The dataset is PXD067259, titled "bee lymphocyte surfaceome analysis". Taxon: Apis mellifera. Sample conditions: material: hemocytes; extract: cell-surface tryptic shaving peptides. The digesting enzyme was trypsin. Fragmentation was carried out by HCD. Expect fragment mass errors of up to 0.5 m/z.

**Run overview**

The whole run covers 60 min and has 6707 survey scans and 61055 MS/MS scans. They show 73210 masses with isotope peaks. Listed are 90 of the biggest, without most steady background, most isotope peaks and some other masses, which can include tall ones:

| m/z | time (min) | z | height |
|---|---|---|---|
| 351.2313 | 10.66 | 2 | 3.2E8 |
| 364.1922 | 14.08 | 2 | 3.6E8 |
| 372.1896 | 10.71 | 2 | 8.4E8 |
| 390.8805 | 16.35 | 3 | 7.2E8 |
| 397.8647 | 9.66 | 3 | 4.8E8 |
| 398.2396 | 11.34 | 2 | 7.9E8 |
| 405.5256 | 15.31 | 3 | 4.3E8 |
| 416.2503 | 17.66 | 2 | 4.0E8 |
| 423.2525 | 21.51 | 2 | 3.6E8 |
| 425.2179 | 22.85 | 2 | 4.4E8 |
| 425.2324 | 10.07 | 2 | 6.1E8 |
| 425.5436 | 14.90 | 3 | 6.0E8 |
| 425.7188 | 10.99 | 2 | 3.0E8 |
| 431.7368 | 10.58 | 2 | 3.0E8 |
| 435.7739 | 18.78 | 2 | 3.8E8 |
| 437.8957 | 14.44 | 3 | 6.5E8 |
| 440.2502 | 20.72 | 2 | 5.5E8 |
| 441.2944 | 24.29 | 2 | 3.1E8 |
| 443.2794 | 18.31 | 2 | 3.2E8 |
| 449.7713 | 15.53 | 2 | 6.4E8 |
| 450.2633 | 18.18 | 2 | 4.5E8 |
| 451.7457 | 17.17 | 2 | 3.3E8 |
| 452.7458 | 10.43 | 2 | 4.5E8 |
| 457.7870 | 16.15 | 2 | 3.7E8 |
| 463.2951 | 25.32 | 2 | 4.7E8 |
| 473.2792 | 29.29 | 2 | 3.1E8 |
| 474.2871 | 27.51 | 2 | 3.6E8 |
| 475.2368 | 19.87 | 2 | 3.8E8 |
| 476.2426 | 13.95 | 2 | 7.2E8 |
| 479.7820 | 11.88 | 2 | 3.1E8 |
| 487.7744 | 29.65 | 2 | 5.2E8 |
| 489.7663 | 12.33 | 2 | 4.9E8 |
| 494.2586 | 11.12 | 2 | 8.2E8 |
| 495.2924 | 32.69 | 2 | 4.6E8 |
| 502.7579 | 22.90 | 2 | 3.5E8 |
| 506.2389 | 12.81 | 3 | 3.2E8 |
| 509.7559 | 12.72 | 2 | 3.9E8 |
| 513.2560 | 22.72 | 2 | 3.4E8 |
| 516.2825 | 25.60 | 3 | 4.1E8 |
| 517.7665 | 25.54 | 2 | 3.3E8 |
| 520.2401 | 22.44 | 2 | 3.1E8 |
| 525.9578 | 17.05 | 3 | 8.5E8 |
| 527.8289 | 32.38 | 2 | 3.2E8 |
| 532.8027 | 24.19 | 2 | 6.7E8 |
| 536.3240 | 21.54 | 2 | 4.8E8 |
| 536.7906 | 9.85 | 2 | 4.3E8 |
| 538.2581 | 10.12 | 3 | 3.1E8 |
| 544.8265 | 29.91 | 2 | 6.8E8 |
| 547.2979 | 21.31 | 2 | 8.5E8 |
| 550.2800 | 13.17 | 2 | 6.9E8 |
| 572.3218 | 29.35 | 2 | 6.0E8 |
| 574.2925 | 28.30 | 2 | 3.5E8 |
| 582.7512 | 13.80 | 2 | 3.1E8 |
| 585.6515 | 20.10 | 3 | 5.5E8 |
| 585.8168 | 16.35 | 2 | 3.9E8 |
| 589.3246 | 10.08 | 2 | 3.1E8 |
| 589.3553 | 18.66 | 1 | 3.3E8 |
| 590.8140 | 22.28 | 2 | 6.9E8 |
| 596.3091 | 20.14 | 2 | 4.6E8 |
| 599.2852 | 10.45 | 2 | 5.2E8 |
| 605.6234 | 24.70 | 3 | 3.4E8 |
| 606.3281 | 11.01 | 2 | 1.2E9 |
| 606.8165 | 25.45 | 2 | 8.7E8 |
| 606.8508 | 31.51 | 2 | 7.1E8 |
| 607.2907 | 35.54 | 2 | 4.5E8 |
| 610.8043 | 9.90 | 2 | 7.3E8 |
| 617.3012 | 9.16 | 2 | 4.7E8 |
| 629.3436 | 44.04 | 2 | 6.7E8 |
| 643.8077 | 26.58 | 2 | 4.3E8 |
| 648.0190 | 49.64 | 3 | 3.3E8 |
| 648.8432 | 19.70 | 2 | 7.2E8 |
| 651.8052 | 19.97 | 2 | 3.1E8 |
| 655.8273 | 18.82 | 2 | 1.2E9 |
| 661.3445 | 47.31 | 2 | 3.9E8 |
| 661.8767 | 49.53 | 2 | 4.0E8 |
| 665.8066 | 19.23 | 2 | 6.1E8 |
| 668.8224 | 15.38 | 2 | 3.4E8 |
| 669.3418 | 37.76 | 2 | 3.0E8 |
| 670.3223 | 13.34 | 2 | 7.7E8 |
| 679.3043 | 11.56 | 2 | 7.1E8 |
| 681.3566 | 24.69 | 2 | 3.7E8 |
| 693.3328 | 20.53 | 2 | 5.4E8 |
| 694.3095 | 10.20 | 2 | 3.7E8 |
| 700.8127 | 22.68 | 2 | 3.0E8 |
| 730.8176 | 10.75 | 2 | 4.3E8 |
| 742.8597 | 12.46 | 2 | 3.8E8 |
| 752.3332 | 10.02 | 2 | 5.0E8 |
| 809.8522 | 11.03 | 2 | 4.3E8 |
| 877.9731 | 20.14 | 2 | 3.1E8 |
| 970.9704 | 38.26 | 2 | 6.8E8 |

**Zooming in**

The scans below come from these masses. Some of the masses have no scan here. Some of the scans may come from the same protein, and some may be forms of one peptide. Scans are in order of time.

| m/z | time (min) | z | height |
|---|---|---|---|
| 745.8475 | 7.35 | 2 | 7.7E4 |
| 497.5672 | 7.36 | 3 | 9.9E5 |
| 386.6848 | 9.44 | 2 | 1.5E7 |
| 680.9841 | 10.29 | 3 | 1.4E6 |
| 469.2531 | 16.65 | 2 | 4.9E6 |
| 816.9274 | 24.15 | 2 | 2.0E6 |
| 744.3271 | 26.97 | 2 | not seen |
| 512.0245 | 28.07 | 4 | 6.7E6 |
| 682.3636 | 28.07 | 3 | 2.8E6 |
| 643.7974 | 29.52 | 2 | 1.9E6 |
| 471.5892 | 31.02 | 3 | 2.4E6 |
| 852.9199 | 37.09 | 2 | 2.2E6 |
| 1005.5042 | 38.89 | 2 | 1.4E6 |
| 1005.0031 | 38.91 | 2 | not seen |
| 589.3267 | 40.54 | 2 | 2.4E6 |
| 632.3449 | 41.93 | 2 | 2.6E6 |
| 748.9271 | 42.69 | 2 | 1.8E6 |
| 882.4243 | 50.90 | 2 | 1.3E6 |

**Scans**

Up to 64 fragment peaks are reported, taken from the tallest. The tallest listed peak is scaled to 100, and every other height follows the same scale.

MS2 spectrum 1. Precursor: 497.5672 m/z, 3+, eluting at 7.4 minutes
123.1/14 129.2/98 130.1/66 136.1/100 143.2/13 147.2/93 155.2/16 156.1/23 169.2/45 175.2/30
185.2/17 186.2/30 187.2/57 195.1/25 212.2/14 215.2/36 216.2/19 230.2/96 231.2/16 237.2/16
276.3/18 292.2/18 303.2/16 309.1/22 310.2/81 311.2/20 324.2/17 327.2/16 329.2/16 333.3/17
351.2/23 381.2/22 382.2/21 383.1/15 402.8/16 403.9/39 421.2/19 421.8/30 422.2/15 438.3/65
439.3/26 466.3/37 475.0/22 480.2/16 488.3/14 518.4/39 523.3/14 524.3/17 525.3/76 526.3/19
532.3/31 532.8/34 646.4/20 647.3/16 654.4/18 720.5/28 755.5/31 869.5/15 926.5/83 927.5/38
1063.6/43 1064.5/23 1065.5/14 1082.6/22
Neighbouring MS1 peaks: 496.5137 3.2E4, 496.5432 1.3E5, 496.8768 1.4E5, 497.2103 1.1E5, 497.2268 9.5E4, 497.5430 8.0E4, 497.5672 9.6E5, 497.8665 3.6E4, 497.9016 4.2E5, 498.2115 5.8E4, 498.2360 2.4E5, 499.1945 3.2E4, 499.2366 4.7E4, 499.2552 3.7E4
Peptide call: VDNVHGNTESGAYK
Match probability: 0.99
Identified fragments: y1-H2O = 129.2; Imm-Y = 136.1; y1 = 147.2; a2 = 187.2; b2 = 215.2; y2-H2O = 292.2; y2 = 310.2; b3 = 329.2; y3 = 381.2; y4 = 438.3; y4 13C = 439.3; b9-H2O++ = 475.0; b10-H2O++ = 518.4; y5 = 525.3; y5 13C = 526.3; y10++ = 532.3; y6 = 654.4; y7 = 755.5; y8 = 869.5; y9 = 926.5; y9 13C = 927.5; y10 = 1063.6; y10 13C = 1064.5

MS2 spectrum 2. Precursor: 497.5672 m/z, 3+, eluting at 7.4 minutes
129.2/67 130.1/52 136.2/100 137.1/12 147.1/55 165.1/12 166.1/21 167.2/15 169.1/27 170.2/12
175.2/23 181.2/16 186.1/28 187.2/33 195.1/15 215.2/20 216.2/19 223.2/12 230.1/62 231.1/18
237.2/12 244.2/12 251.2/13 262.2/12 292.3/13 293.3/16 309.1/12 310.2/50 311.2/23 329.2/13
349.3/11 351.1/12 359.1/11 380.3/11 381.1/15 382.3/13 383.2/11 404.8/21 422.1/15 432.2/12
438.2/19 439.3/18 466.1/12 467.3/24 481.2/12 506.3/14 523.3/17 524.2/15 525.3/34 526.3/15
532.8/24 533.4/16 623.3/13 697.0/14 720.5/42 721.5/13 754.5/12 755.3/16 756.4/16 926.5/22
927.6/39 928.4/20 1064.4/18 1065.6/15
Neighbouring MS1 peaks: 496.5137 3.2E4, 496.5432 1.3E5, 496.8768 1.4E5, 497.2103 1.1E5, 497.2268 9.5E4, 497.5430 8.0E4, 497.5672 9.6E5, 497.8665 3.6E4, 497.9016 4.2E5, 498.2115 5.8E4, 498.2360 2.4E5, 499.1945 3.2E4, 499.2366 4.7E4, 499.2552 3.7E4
Same precursor as scan 1 and at about the same time. The peaks in common include that scan's b2, b3, y1, y2, y3, y4, y5 and y9.
Peptide call: VDNVHGNTESGAYK
Match probability: 0.99
Identified fragments: y1-H2O = 129.2; Imm-Y = 136.2; y1 = 147.1; a2 = 187.2; b2 = 215.2; y2 = 310.2; b3 = 329.2; y3 = 381.1; y4 = 438.2; y5 = 525.3; y5 13C = 526.3; y9 = 926.5

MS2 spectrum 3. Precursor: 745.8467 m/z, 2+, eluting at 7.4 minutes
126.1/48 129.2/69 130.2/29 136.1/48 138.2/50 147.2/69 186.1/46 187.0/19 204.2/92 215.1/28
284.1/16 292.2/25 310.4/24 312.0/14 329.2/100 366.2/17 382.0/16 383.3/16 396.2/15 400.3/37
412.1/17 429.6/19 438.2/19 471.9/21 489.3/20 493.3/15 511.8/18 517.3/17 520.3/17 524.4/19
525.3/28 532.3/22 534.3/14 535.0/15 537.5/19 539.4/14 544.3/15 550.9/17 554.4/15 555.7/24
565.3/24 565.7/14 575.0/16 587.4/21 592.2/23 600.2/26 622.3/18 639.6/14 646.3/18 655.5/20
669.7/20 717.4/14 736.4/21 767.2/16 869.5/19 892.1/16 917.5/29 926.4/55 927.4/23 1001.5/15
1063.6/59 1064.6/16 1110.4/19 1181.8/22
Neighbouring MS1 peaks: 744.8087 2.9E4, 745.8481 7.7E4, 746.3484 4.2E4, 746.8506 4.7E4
Same neutral mass as scan 1, in a different charge state and at about the same time. Shared peaks include scan 1's b3, y1, y4, y5, y8, y9, y10 and y10++.
Peptide call: VDNVHGNTESGAYK
Match probability: 0.99
Identified fragments: y1-H2O = 129.2; Imm-Y = 136.1; y1 = 147.2; b2 = 215.1; y2-H2O = 292.2; b3 = 329.2; a4 = 400.3; y4 = 438.2; y5 = 525.3; y10++ = 532.3; b5 = 565.3; b6 = 622.3; b7 = 736.4; y8 = 869.5; y9 = 926.4; y9 13C = 927.4; y10 = 1063.6; y10 13C = 1064.6

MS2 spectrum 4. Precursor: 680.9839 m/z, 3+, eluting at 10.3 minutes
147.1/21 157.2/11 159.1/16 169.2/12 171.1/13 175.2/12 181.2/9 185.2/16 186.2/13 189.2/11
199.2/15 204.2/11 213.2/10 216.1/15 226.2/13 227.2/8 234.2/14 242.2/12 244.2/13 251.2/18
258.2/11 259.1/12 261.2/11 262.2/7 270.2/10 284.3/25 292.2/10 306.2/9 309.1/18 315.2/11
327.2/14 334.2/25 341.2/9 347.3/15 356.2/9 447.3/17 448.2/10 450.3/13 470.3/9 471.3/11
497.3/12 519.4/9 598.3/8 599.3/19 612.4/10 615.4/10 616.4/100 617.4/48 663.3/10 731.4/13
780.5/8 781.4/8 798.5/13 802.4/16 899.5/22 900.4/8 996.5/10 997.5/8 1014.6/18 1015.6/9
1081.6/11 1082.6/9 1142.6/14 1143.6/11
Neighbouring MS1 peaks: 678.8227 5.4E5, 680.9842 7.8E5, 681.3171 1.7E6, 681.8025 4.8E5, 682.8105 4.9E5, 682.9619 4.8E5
Peptide call: ESQWDRPDKPADPSGNNK
Match probability: 0.99
Identified fragments: y1 = 147.1; Imm-W = 159.1; a2 = 189.2; b2-H2O = 199.2; y2-NH3 = 244.2; y2 = 261.2; b3-H2O = 327.2; y9++ or b7++ = 450.3; y5 = 519.4; y6-NH3 = 599.3; y6 = 616.4; y6 13C = 617.4; y7 = 731.4; y8 or b6 = 802.4; y9 or b7 = 899.5; b8-H2O = 996.5; b8 = 1014.6; b8 13C = 1015.6; y11 or b9 = 1142.6

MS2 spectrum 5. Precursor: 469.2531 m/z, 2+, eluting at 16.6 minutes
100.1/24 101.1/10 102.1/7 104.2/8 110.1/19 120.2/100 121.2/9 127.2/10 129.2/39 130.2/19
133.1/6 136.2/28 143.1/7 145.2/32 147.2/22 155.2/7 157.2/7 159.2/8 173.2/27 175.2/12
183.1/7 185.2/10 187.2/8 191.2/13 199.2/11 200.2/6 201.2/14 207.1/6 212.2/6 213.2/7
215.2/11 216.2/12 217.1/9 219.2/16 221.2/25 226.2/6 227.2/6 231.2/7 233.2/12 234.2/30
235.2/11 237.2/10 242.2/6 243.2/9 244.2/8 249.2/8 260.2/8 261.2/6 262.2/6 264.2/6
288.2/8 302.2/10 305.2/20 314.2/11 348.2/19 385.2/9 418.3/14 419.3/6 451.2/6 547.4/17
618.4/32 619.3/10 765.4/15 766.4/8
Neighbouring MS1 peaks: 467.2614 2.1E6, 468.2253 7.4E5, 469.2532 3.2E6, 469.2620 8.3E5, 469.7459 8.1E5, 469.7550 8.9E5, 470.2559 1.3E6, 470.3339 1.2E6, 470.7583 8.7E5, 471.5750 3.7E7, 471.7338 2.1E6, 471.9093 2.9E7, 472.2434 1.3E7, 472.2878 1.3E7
Peptide call: ATFAELASK
Match probability: 0.99
Identified fragments: Imm-F = 120.2; y1-H2O = 129.2; a2 = 145.2; y1 = 147.2; b2-H2O = 155.2; b2 = 173.2; y2-H2O = 216.2; y2 = 234.2; y3-NH3 = 288.2; b3-H2O = 302.2; y3 = 305.2; y4 = 418.3; y5 = 547.4; y6 = 618.4; y6 13C = 619.3; y7 = 765.4; y7 13C = 766.4

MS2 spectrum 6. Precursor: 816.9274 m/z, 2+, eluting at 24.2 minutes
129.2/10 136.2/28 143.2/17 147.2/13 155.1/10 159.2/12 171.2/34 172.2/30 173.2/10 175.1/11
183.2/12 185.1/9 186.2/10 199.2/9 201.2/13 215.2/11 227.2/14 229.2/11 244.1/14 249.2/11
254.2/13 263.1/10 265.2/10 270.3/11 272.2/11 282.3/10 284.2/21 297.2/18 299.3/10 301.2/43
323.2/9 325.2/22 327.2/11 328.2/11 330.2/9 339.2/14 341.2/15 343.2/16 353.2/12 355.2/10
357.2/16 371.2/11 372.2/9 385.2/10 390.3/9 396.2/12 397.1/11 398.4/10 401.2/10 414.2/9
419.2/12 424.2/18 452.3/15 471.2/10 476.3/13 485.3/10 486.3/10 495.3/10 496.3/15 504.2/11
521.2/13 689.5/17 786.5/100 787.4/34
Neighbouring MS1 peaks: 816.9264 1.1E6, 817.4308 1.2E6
Peptide call: AVVTAIYEPPQESTK
Match probability: 0.90
Identified fragments: y1-H2O = 129.2; Imm-Y = 136.2; a2 = 143.2; y1 = 147.2; b2 = 171.2; b3 = 270.3; a4 = 343.2; b4-H2O = 353.2; b4 = 371.2; a5 = 414.2; y6 = 689.5; y7 = 786.5; y7 13C = 787.4

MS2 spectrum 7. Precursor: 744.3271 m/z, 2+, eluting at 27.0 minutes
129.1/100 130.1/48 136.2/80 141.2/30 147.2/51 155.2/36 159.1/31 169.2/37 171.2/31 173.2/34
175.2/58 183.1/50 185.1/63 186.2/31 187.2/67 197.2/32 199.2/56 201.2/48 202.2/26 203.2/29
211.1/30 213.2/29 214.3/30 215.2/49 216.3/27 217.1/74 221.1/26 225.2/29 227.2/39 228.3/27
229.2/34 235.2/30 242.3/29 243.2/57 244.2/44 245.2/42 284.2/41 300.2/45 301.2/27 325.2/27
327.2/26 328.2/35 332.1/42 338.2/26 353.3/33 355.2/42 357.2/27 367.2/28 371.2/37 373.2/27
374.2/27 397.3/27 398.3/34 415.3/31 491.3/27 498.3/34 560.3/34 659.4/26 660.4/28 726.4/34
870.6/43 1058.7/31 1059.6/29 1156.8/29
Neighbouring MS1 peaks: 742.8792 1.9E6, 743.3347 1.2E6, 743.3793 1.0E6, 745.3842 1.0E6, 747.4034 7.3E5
Peptide call: no confident match

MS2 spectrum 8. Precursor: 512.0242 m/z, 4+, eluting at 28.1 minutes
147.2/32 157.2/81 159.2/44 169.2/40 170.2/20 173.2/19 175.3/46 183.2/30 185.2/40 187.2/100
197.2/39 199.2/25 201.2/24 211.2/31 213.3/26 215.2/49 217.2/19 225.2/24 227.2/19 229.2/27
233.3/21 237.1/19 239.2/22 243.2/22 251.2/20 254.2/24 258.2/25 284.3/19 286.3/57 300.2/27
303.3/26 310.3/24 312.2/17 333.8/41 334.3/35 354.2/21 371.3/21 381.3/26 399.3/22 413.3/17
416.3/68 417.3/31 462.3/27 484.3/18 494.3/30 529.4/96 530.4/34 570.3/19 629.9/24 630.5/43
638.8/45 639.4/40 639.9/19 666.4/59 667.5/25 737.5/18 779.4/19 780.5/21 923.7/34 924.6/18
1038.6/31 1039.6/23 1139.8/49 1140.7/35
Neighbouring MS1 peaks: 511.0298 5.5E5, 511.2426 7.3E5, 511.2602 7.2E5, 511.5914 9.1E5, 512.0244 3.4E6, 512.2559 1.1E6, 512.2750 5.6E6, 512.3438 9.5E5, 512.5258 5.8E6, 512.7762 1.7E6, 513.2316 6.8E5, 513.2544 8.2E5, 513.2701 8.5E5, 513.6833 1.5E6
Peptide call: VGELSSPVHTDSGIHIIQR
Match probability: 0.99
Identified fragments: b2 = 157.2; y1 = 175.3; a3 = 258.2; b3 = 286.3; y2 = 303.3; y5++ = 333.8; b4-H2O = 381.3; b4 = 399.3; y3 = 416.3; y8++ = 462.3; y4 = 529.4; y4 13C = 530.4; y10++ = 570.3; y11++ = 638.8; y5 = 666.4; y5 13C = 667.5; y6 = 779.4; y14++ = 780.5; y8 = 923.7; y8 13C = 924.6; y9 = 1038.6; y9 13C = 1039.6; y10 = 1139.8; y10 13C = 1140.7

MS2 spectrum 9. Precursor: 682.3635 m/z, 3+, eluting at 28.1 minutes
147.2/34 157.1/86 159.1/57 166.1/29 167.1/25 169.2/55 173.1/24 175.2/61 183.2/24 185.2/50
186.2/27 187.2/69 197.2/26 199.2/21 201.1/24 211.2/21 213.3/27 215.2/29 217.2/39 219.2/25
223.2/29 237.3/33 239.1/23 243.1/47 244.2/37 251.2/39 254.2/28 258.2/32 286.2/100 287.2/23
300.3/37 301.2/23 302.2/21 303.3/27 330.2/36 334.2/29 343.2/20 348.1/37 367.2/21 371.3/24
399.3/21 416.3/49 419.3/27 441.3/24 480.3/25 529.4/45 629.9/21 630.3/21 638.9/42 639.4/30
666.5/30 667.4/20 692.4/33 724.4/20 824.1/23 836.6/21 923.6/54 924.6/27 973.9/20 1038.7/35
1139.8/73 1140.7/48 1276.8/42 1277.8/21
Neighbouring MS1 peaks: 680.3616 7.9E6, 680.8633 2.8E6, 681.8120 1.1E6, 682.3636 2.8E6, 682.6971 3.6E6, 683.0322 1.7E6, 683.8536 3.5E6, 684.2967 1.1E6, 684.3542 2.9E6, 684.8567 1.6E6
The same neutral mass as scan 8, at another charge and at about the same time. Shared peaks include scan 8's y2, y3, y4, y5, y8, y9, y10 and y11++.
Peptide call: VGELSSPVHTDSGIHIIQR
Match probability: 0.99
Identified fragments: b2 = 157.1; y1 = 175.2; a3 = 258.2; b3 = 286.2; y2 = 303.3; a4 = 371.3; b4 = 399.3; y3 = 416.3; y4 = 529.4; y11-H2O++ = 629.9; y11++ = 638.9; y5 = 666.5; y15++ = 824.1; y7 = 836.6; y8 = 923.6; y8 13C = 924.6; y18++ = 973.9; y9 = 1038.7; y10 = 1139.8; y10 13C = 1140.7; y11 = 1276.8; y11 13C = 1277.8

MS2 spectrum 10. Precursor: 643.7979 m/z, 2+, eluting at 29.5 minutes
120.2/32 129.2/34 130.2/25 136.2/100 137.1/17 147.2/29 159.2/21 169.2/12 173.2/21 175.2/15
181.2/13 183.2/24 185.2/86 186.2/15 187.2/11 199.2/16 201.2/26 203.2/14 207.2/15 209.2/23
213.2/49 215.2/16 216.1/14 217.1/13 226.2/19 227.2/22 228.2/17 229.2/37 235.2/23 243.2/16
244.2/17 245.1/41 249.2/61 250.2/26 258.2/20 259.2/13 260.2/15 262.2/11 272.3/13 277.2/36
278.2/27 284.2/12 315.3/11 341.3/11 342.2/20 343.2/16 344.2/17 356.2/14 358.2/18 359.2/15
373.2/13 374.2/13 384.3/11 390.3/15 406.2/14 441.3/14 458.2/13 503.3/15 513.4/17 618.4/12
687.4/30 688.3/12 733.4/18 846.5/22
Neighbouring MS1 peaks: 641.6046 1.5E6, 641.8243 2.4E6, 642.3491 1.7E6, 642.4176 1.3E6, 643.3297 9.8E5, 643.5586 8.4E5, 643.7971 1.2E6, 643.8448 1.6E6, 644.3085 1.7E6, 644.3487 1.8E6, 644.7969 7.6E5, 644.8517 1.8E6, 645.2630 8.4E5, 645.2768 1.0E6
Peptide call: (ac)-ADEELPAGWEK
Match probability: 0.90
Identified fragments: y1-H2O = 129.2; y1 = 147.2; Imm-W = 159.2; a2 = 201.2; b2 = 229.2; y2-H2O = 258.2; b3 = 358.2; y6 = 687.4; y6 13C = 688.3

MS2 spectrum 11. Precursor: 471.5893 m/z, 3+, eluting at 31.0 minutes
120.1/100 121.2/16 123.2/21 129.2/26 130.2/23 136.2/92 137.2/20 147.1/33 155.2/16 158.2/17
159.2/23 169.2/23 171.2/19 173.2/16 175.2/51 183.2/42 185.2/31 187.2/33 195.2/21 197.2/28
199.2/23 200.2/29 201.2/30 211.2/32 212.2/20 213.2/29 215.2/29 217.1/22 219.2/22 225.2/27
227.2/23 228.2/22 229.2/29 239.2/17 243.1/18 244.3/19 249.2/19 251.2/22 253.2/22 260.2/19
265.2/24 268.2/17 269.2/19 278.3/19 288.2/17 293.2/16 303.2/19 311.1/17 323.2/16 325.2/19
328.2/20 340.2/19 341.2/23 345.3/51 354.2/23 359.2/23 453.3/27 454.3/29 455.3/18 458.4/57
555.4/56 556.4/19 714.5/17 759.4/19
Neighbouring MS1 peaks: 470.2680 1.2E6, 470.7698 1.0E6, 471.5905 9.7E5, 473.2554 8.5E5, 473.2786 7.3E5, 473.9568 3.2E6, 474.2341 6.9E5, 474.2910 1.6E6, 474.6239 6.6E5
Peptide call: YEIHTDVPLGIR
Match probability: 0.99
Identified fragments: Imm-Y = 136.2; y1 = 175.2; a2 = 265.2; y2 = 288.2; b2 = 293.2; y3 = 345.3; y4 = 458.4; y5 = 555.4; y5 13C = 556.4; b6 = 759.4

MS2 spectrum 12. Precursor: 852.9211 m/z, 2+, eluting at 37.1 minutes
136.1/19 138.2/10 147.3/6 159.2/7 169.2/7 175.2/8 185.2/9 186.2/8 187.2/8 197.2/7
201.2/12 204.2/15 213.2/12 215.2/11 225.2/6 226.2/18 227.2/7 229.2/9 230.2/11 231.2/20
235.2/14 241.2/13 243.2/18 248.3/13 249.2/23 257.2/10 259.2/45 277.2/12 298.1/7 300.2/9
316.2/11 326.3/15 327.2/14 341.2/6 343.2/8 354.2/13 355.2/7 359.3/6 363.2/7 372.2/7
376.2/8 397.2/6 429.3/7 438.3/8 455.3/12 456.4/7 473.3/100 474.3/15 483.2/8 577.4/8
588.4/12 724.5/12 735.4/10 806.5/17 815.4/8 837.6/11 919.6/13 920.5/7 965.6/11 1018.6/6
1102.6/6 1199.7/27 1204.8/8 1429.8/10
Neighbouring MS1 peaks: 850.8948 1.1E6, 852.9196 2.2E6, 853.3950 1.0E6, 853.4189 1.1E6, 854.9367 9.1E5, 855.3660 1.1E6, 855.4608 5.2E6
Peptide call: EEIEGEVLAFDPQTK
Match probability: 0.99
Identified fragments: y1 = 147.3; y2-H2O = 230.2; a2 = 231.2; b2-H2O = 241.2; y2 = 248.3; b2 = 259.2; b3-H2O = 354.2; y3-NH3 = 359.3; b3 = 372.2; y3 = 376.2; y4-H2O = 455.3; y4 = 473.3; y4 13C = 474.3; b4-H2O = 483.2; y5 = 588.4; y6 = 735.4; y7 = 806.5; y8 = 919.6; y8 13C = 920.5; y9 = 1018.6; y11 = 1204.8; y13-NH3 = 1429.8

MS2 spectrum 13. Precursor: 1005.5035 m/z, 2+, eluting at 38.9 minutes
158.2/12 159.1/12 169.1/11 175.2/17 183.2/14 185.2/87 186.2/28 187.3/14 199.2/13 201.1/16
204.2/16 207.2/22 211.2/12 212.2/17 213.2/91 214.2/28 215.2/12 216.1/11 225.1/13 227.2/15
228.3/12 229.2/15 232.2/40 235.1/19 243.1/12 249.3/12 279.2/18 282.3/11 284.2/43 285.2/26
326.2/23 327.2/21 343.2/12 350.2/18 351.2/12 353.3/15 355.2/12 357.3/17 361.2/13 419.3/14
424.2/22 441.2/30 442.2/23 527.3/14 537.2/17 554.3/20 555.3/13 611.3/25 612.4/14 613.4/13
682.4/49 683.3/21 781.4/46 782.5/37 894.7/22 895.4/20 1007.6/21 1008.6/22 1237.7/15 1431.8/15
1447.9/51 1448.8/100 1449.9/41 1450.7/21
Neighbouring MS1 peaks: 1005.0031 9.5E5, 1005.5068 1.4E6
Peptide call: LVAYDPNNDLIVASYEGR via the M+1 peak
Match probability: 0.95
Identified fragments: y1-NH3 = 158.2; y1 = 175.2; a2 = 185.2; b2 = 213.2; y2 = 232.2; b3 = 284.2; y3-H2O = 343.2; y3 = 361.2; a4 = 419.3; y5 = 611.3; y6 = 682.4; y6 13C = 683.3; y7 = 781.4; y8 = 894.7; y9 = 1007.6; y13 = 1447.9

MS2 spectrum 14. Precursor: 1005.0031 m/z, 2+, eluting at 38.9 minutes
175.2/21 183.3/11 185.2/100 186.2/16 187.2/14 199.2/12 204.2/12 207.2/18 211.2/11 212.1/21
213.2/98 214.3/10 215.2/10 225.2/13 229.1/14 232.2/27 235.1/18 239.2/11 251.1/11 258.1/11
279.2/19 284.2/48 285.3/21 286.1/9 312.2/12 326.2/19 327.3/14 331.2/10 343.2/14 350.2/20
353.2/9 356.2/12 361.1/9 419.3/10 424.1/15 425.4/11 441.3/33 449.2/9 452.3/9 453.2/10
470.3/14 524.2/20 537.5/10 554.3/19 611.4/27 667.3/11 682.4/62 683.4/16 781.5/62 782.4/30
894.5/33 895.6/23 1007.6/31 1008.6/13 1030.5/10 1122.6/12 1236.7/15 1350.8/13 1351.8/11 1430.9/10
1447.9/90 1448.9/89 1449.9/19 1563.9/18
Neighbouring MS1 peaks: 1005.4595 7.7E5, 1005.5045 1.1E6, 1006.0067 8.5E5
Peptide call: LVAYDPNNDLIVASYEGR
Match probability: 0.99
Identified fragments: y1 = 175.2; a2 = 185.2; b2 = 213.2; y2 = 232.2; b3 = 284.2; y3-H2O = 343.2; y3 = 361.1; a4 = 419.3; y4 = 524.2; y5 = 611.4; y6 = 682.4; y6 13C = 683.4; y7 = 781.5; y7 13C = 782.4; y8 = 894.5; y8 13C = 895.6; y9 = 1007.6; y9 13C = 1008.6; y10 = 1122.6; y11 = 1236.7; y12 = 1350.8; y12 13C = 1351.8; y13 = 1447.9; y13 13C = 1448.9

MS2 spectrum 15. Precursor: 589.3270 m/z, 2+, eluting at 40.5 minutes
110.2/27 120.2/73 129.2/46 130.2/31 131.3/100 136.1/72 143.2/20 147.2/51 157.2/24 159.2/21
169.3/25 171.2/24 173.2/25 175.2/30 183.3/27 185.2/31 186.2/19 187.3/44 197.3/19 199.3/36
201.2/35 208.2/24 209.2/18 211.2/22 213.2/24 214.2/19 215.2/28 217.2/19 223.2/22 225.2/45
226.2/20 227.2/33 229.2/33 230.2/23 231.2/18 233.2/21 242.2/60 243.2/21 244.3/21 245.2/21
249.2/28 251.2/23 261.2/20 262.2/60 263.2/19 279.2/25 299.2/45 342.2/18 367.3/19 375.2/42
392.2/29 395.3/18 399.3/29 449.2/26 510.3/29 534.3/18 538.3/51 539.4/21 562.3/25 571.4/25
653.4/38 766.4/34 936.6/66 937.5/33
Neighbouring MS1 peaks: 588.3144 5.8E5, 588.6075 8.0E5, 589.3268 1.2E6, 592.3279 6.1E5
Peptide call: LQGLLDYIDK
Match probability: 0.99
Identified fragments: y1-H2O = 129.2; Imm-Y = 136.1; y1 = 147.2; b2-NH3 = 225.2; b2 = 242.2; y2 = 262.2; b3 = 299.2; y3 = 375.2; b4-NH3 = 395.3; y4 = 538.3; y4 13C = 539.4; y5 = 653.4; y6 = 766.4; y8 = 936.6; y8 13C = 937.5

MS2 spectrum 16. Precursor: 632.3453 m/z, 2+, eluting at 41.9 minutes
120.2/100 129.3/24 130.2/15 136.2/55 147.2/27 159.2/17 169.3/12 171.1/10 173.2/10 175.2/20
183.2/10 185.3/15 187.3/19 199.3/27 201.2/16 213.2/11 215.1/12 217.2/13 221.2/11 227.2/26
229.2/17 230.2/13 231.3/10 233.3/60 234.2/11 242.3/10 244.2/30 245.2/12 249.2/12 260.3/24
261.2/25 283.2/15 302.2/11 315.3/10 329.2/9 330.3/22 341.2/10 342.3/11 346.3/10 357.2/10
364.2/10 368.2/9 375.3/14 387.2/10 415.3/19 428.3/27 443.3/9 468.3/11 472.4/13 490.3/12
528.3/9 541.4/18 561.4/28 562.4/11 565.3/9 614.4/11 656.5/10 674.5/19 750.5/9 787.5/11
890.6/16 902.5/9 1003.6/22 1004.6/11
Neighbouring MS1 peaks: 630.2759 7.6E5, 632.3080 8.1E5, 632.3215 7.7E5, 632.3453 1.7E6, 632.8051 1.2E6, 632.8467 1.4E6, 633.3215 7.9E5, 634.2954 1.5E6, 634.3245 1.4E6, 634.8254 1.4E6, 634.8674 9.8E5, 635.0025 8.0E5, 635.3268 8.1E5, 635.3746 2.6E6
Peptide call: IFTDLIADDIK
Match probability: 0.99
Identified fragments: Imm-F = 120.2; y1 = 147.2; a2 = 233.3; y2-H2O = 242.3; y2 = 260.3; b2 = 261.2; y3 = 375.3; y4-H2O = 472.4; y4 = 490.3; y5 = 561.4; y5 13C = 562.4; y6-H2O = 656.5; y6 = 674.5; y7 = 787.5; y8 = 902.5; y9 = 1003.6

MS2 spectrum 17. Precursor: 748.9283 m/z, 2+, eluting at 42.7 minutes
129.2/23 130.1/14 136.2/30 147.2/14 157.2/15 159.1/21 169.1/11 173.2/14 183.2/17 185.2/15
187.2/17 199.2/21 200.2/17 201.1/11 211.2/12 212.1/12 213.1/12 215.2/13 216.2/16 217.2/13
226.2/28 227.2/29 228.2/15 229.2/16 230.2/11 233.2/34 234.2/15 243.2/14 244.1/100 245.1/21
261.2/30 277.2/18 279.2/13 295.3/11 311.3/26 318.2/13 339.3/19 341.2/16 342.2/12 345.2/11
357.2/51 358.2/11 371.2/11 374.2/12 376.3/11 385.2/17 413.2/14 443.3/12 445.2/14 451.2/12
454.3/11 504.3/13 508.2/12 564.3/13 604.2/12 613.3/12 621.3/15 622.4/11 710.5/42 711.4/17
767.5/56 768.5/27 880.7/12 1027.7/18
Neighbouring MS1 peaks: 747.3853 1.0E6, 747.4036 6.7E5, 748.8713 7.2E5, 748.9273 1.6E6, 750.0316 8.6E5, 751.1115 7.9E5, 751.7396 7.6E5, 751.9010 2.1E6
Peptide call: ENIIFIGPPANAIK
Match probability: 0.99
Identified fragments: y1-H2O = 129.2; y1 = 147.2; a2 = 216.2; b2-H2O = 226.2; b2-NH3 = 227.2; b2 = 244.1; b3-H2O = 339.3; b3 = 357.2; b3 13C = 358.2; y4 = 445.2; y6 = 613.3; y7 = 710.5; y7 13C = 711.4; y8 = 767.5; y8 13C = 768.5; y9 = 880.7; y10 = 1027.7

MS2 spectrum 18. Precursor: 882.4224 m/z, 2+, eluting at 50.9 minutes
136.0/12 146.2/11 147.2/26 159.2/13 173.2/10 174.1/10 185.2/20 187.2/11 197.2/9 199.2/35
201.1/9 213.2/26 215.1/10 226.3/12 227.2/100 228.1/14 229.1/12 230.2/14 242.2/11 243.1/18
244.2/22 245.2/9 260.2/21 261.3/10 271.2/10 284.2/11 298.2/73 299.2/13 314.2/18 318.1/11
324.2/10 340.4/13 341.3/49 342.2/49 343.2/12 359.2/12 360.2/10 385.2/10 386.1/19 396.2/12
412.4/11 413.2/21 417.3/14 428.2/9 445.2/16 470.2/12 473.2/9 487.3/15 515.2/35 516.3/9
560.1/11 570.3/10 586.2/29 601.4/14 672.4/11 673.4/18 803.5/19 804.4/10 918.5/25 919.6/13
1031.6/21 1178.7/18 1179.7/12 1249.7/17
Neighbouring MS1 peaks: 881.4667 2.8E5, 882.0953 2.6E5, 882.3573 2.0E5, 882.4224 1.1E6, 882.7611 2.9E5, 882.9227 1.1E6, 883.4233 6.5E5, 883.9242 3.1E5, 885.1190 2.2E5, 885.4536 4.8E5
Peptide call: (ac)-MDPEAFLDMANQVIK
Match probability: 0.99
Identified fragments: y1 = 147.2; b1 = 174.1; y2-H2O = 242.2; y2 = 260.2; b2-H2O = 271.2; y3-H2O = 341.3; y3-NH3 = 342.2; y3 = 359.2; b3 = 386.1; y4 = 487.3; b4 = 515.2; b4 13C = 516.3; b5 = 586.2; y5 = 601.4; y6 = 672.4; y7 = 803.5; y7 13C = 804.4; y8 = 918.5; y8 13C = 919.6; y9 = 1031.6; y10 = 1178.7; y10 13C = 1179.7; y11 = 1249.7

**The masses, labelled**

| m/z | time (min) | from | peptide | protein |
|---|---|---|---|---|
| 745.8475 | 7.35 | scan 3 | VDNVHGNTESGAYK | Protein LSM12 homolog isoform X1 (A0A7M7R680) |
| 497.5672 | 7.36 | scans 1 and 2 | VDNVHGNTESGAYK | Protein LSM12 homolog isoform X1 (A0A7M7R680) |
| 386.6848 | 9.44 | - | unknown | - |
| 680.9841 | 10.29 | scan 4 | ESQWDRPDKPADPSGNNK | Peptidyl-prolyl cis-trans isomerase (A0A7M7TFX4) |
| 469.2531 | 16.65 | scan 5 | ATFAELASK | Peptidyl-prolyl cis-trans isomerase (A0A7M7TFX4) |
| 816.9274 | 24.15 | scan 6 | AVVTAIYEPPQESTK | Nuclear protein localization protein 4 homolog (A0A7M7H7D0) |
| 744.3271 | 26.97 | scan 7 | unknown | - |
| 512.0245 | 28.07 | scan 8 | VGELSSPVHTDSGIHIIQR | Peptidyl-prolyl cis-trans isomerase (A0A7M7TFX4) |
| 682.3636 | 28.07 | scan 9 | VGELSSPVHTDSGIHIIQR | Peptidyl-prolyl cis-trans isomerase (A0A7M7TFX4) |
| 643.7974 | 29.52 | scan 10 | (ac)-ADEELPAGWEK | Peptidyl-prolyl cis-trans isomerase (A0A7M7TFX4) |
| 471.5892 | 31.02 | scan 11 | YEIHTDVPLGIR | Nuclear protein localization protein 4 homolog (A0A7M7H7D0) |
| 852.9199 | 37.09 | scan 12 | EEIEGEVLAFDPQTK | Protein LSM12 homolog isoform X1 (A0A7M7R680) |
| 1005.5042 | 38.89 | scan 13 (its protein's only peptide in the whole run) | LVAYDPNNDLIVASYEGR via the M+1 peak | Ubiquitin carboxyl-terminal hydrolase 47 (A0A7M7SNS8) (rests on one peptide) |
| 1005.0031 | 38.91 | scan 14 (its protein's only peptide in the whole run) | LVAYDPNNDLIVASYEGR | Ubiquitin carboxyl-terminal hydrolase 47 (A0A7M7SNS8) (rests on one peptide) |
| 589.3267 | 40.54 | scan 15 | LQGLLDYIDK | BAG family molecular chaperone regulator 2 (A0A7M7RAL2) |
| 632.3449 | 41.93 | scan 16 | IFTDLIADDIK | Nuclear protein localization protein 4 homolog (A0A7M7H7D0) |
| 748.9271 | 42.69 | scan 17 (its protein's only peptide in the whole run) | ENIIFIGPPANAIK | Methylcrotonoyl-CoA carboxylase subunit alpha, mitochondrial (A0A7M7L5K7) (rests on one peptide) |
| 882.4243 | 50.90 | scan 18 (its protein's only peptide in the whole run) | (ac)-MDPEAFLDMANQVIK | Trimeric intracellular cation channel type 1B.1 (A0A7M7R829) (rests on one peptide) |

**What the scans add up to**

- Scans 1, 2, 3 and 12: 2 peptides of Protein LSM12 homolog isoform X1 (LOC408457, A0A7M7R680). These scans cover residues 22-36 and 148-161 of its 202 residues.
- Scans 4, 5, 8, 9 and 10: 4 peptides of Peptidyl-prolyl cis-trans isomerase (LOC551817, A0A7M7TFX4). These scans cover residues 2-12, 30-47, 100-108 and 142-160 of its 162 residues.
- Scans 6, 11 and 16: 3 peptides of Nuclear protein localization protein 4 homolog (LOC409841, A0A7M7H7D0). These scans cover residues 273-299 and 328-338 of its 646 residues.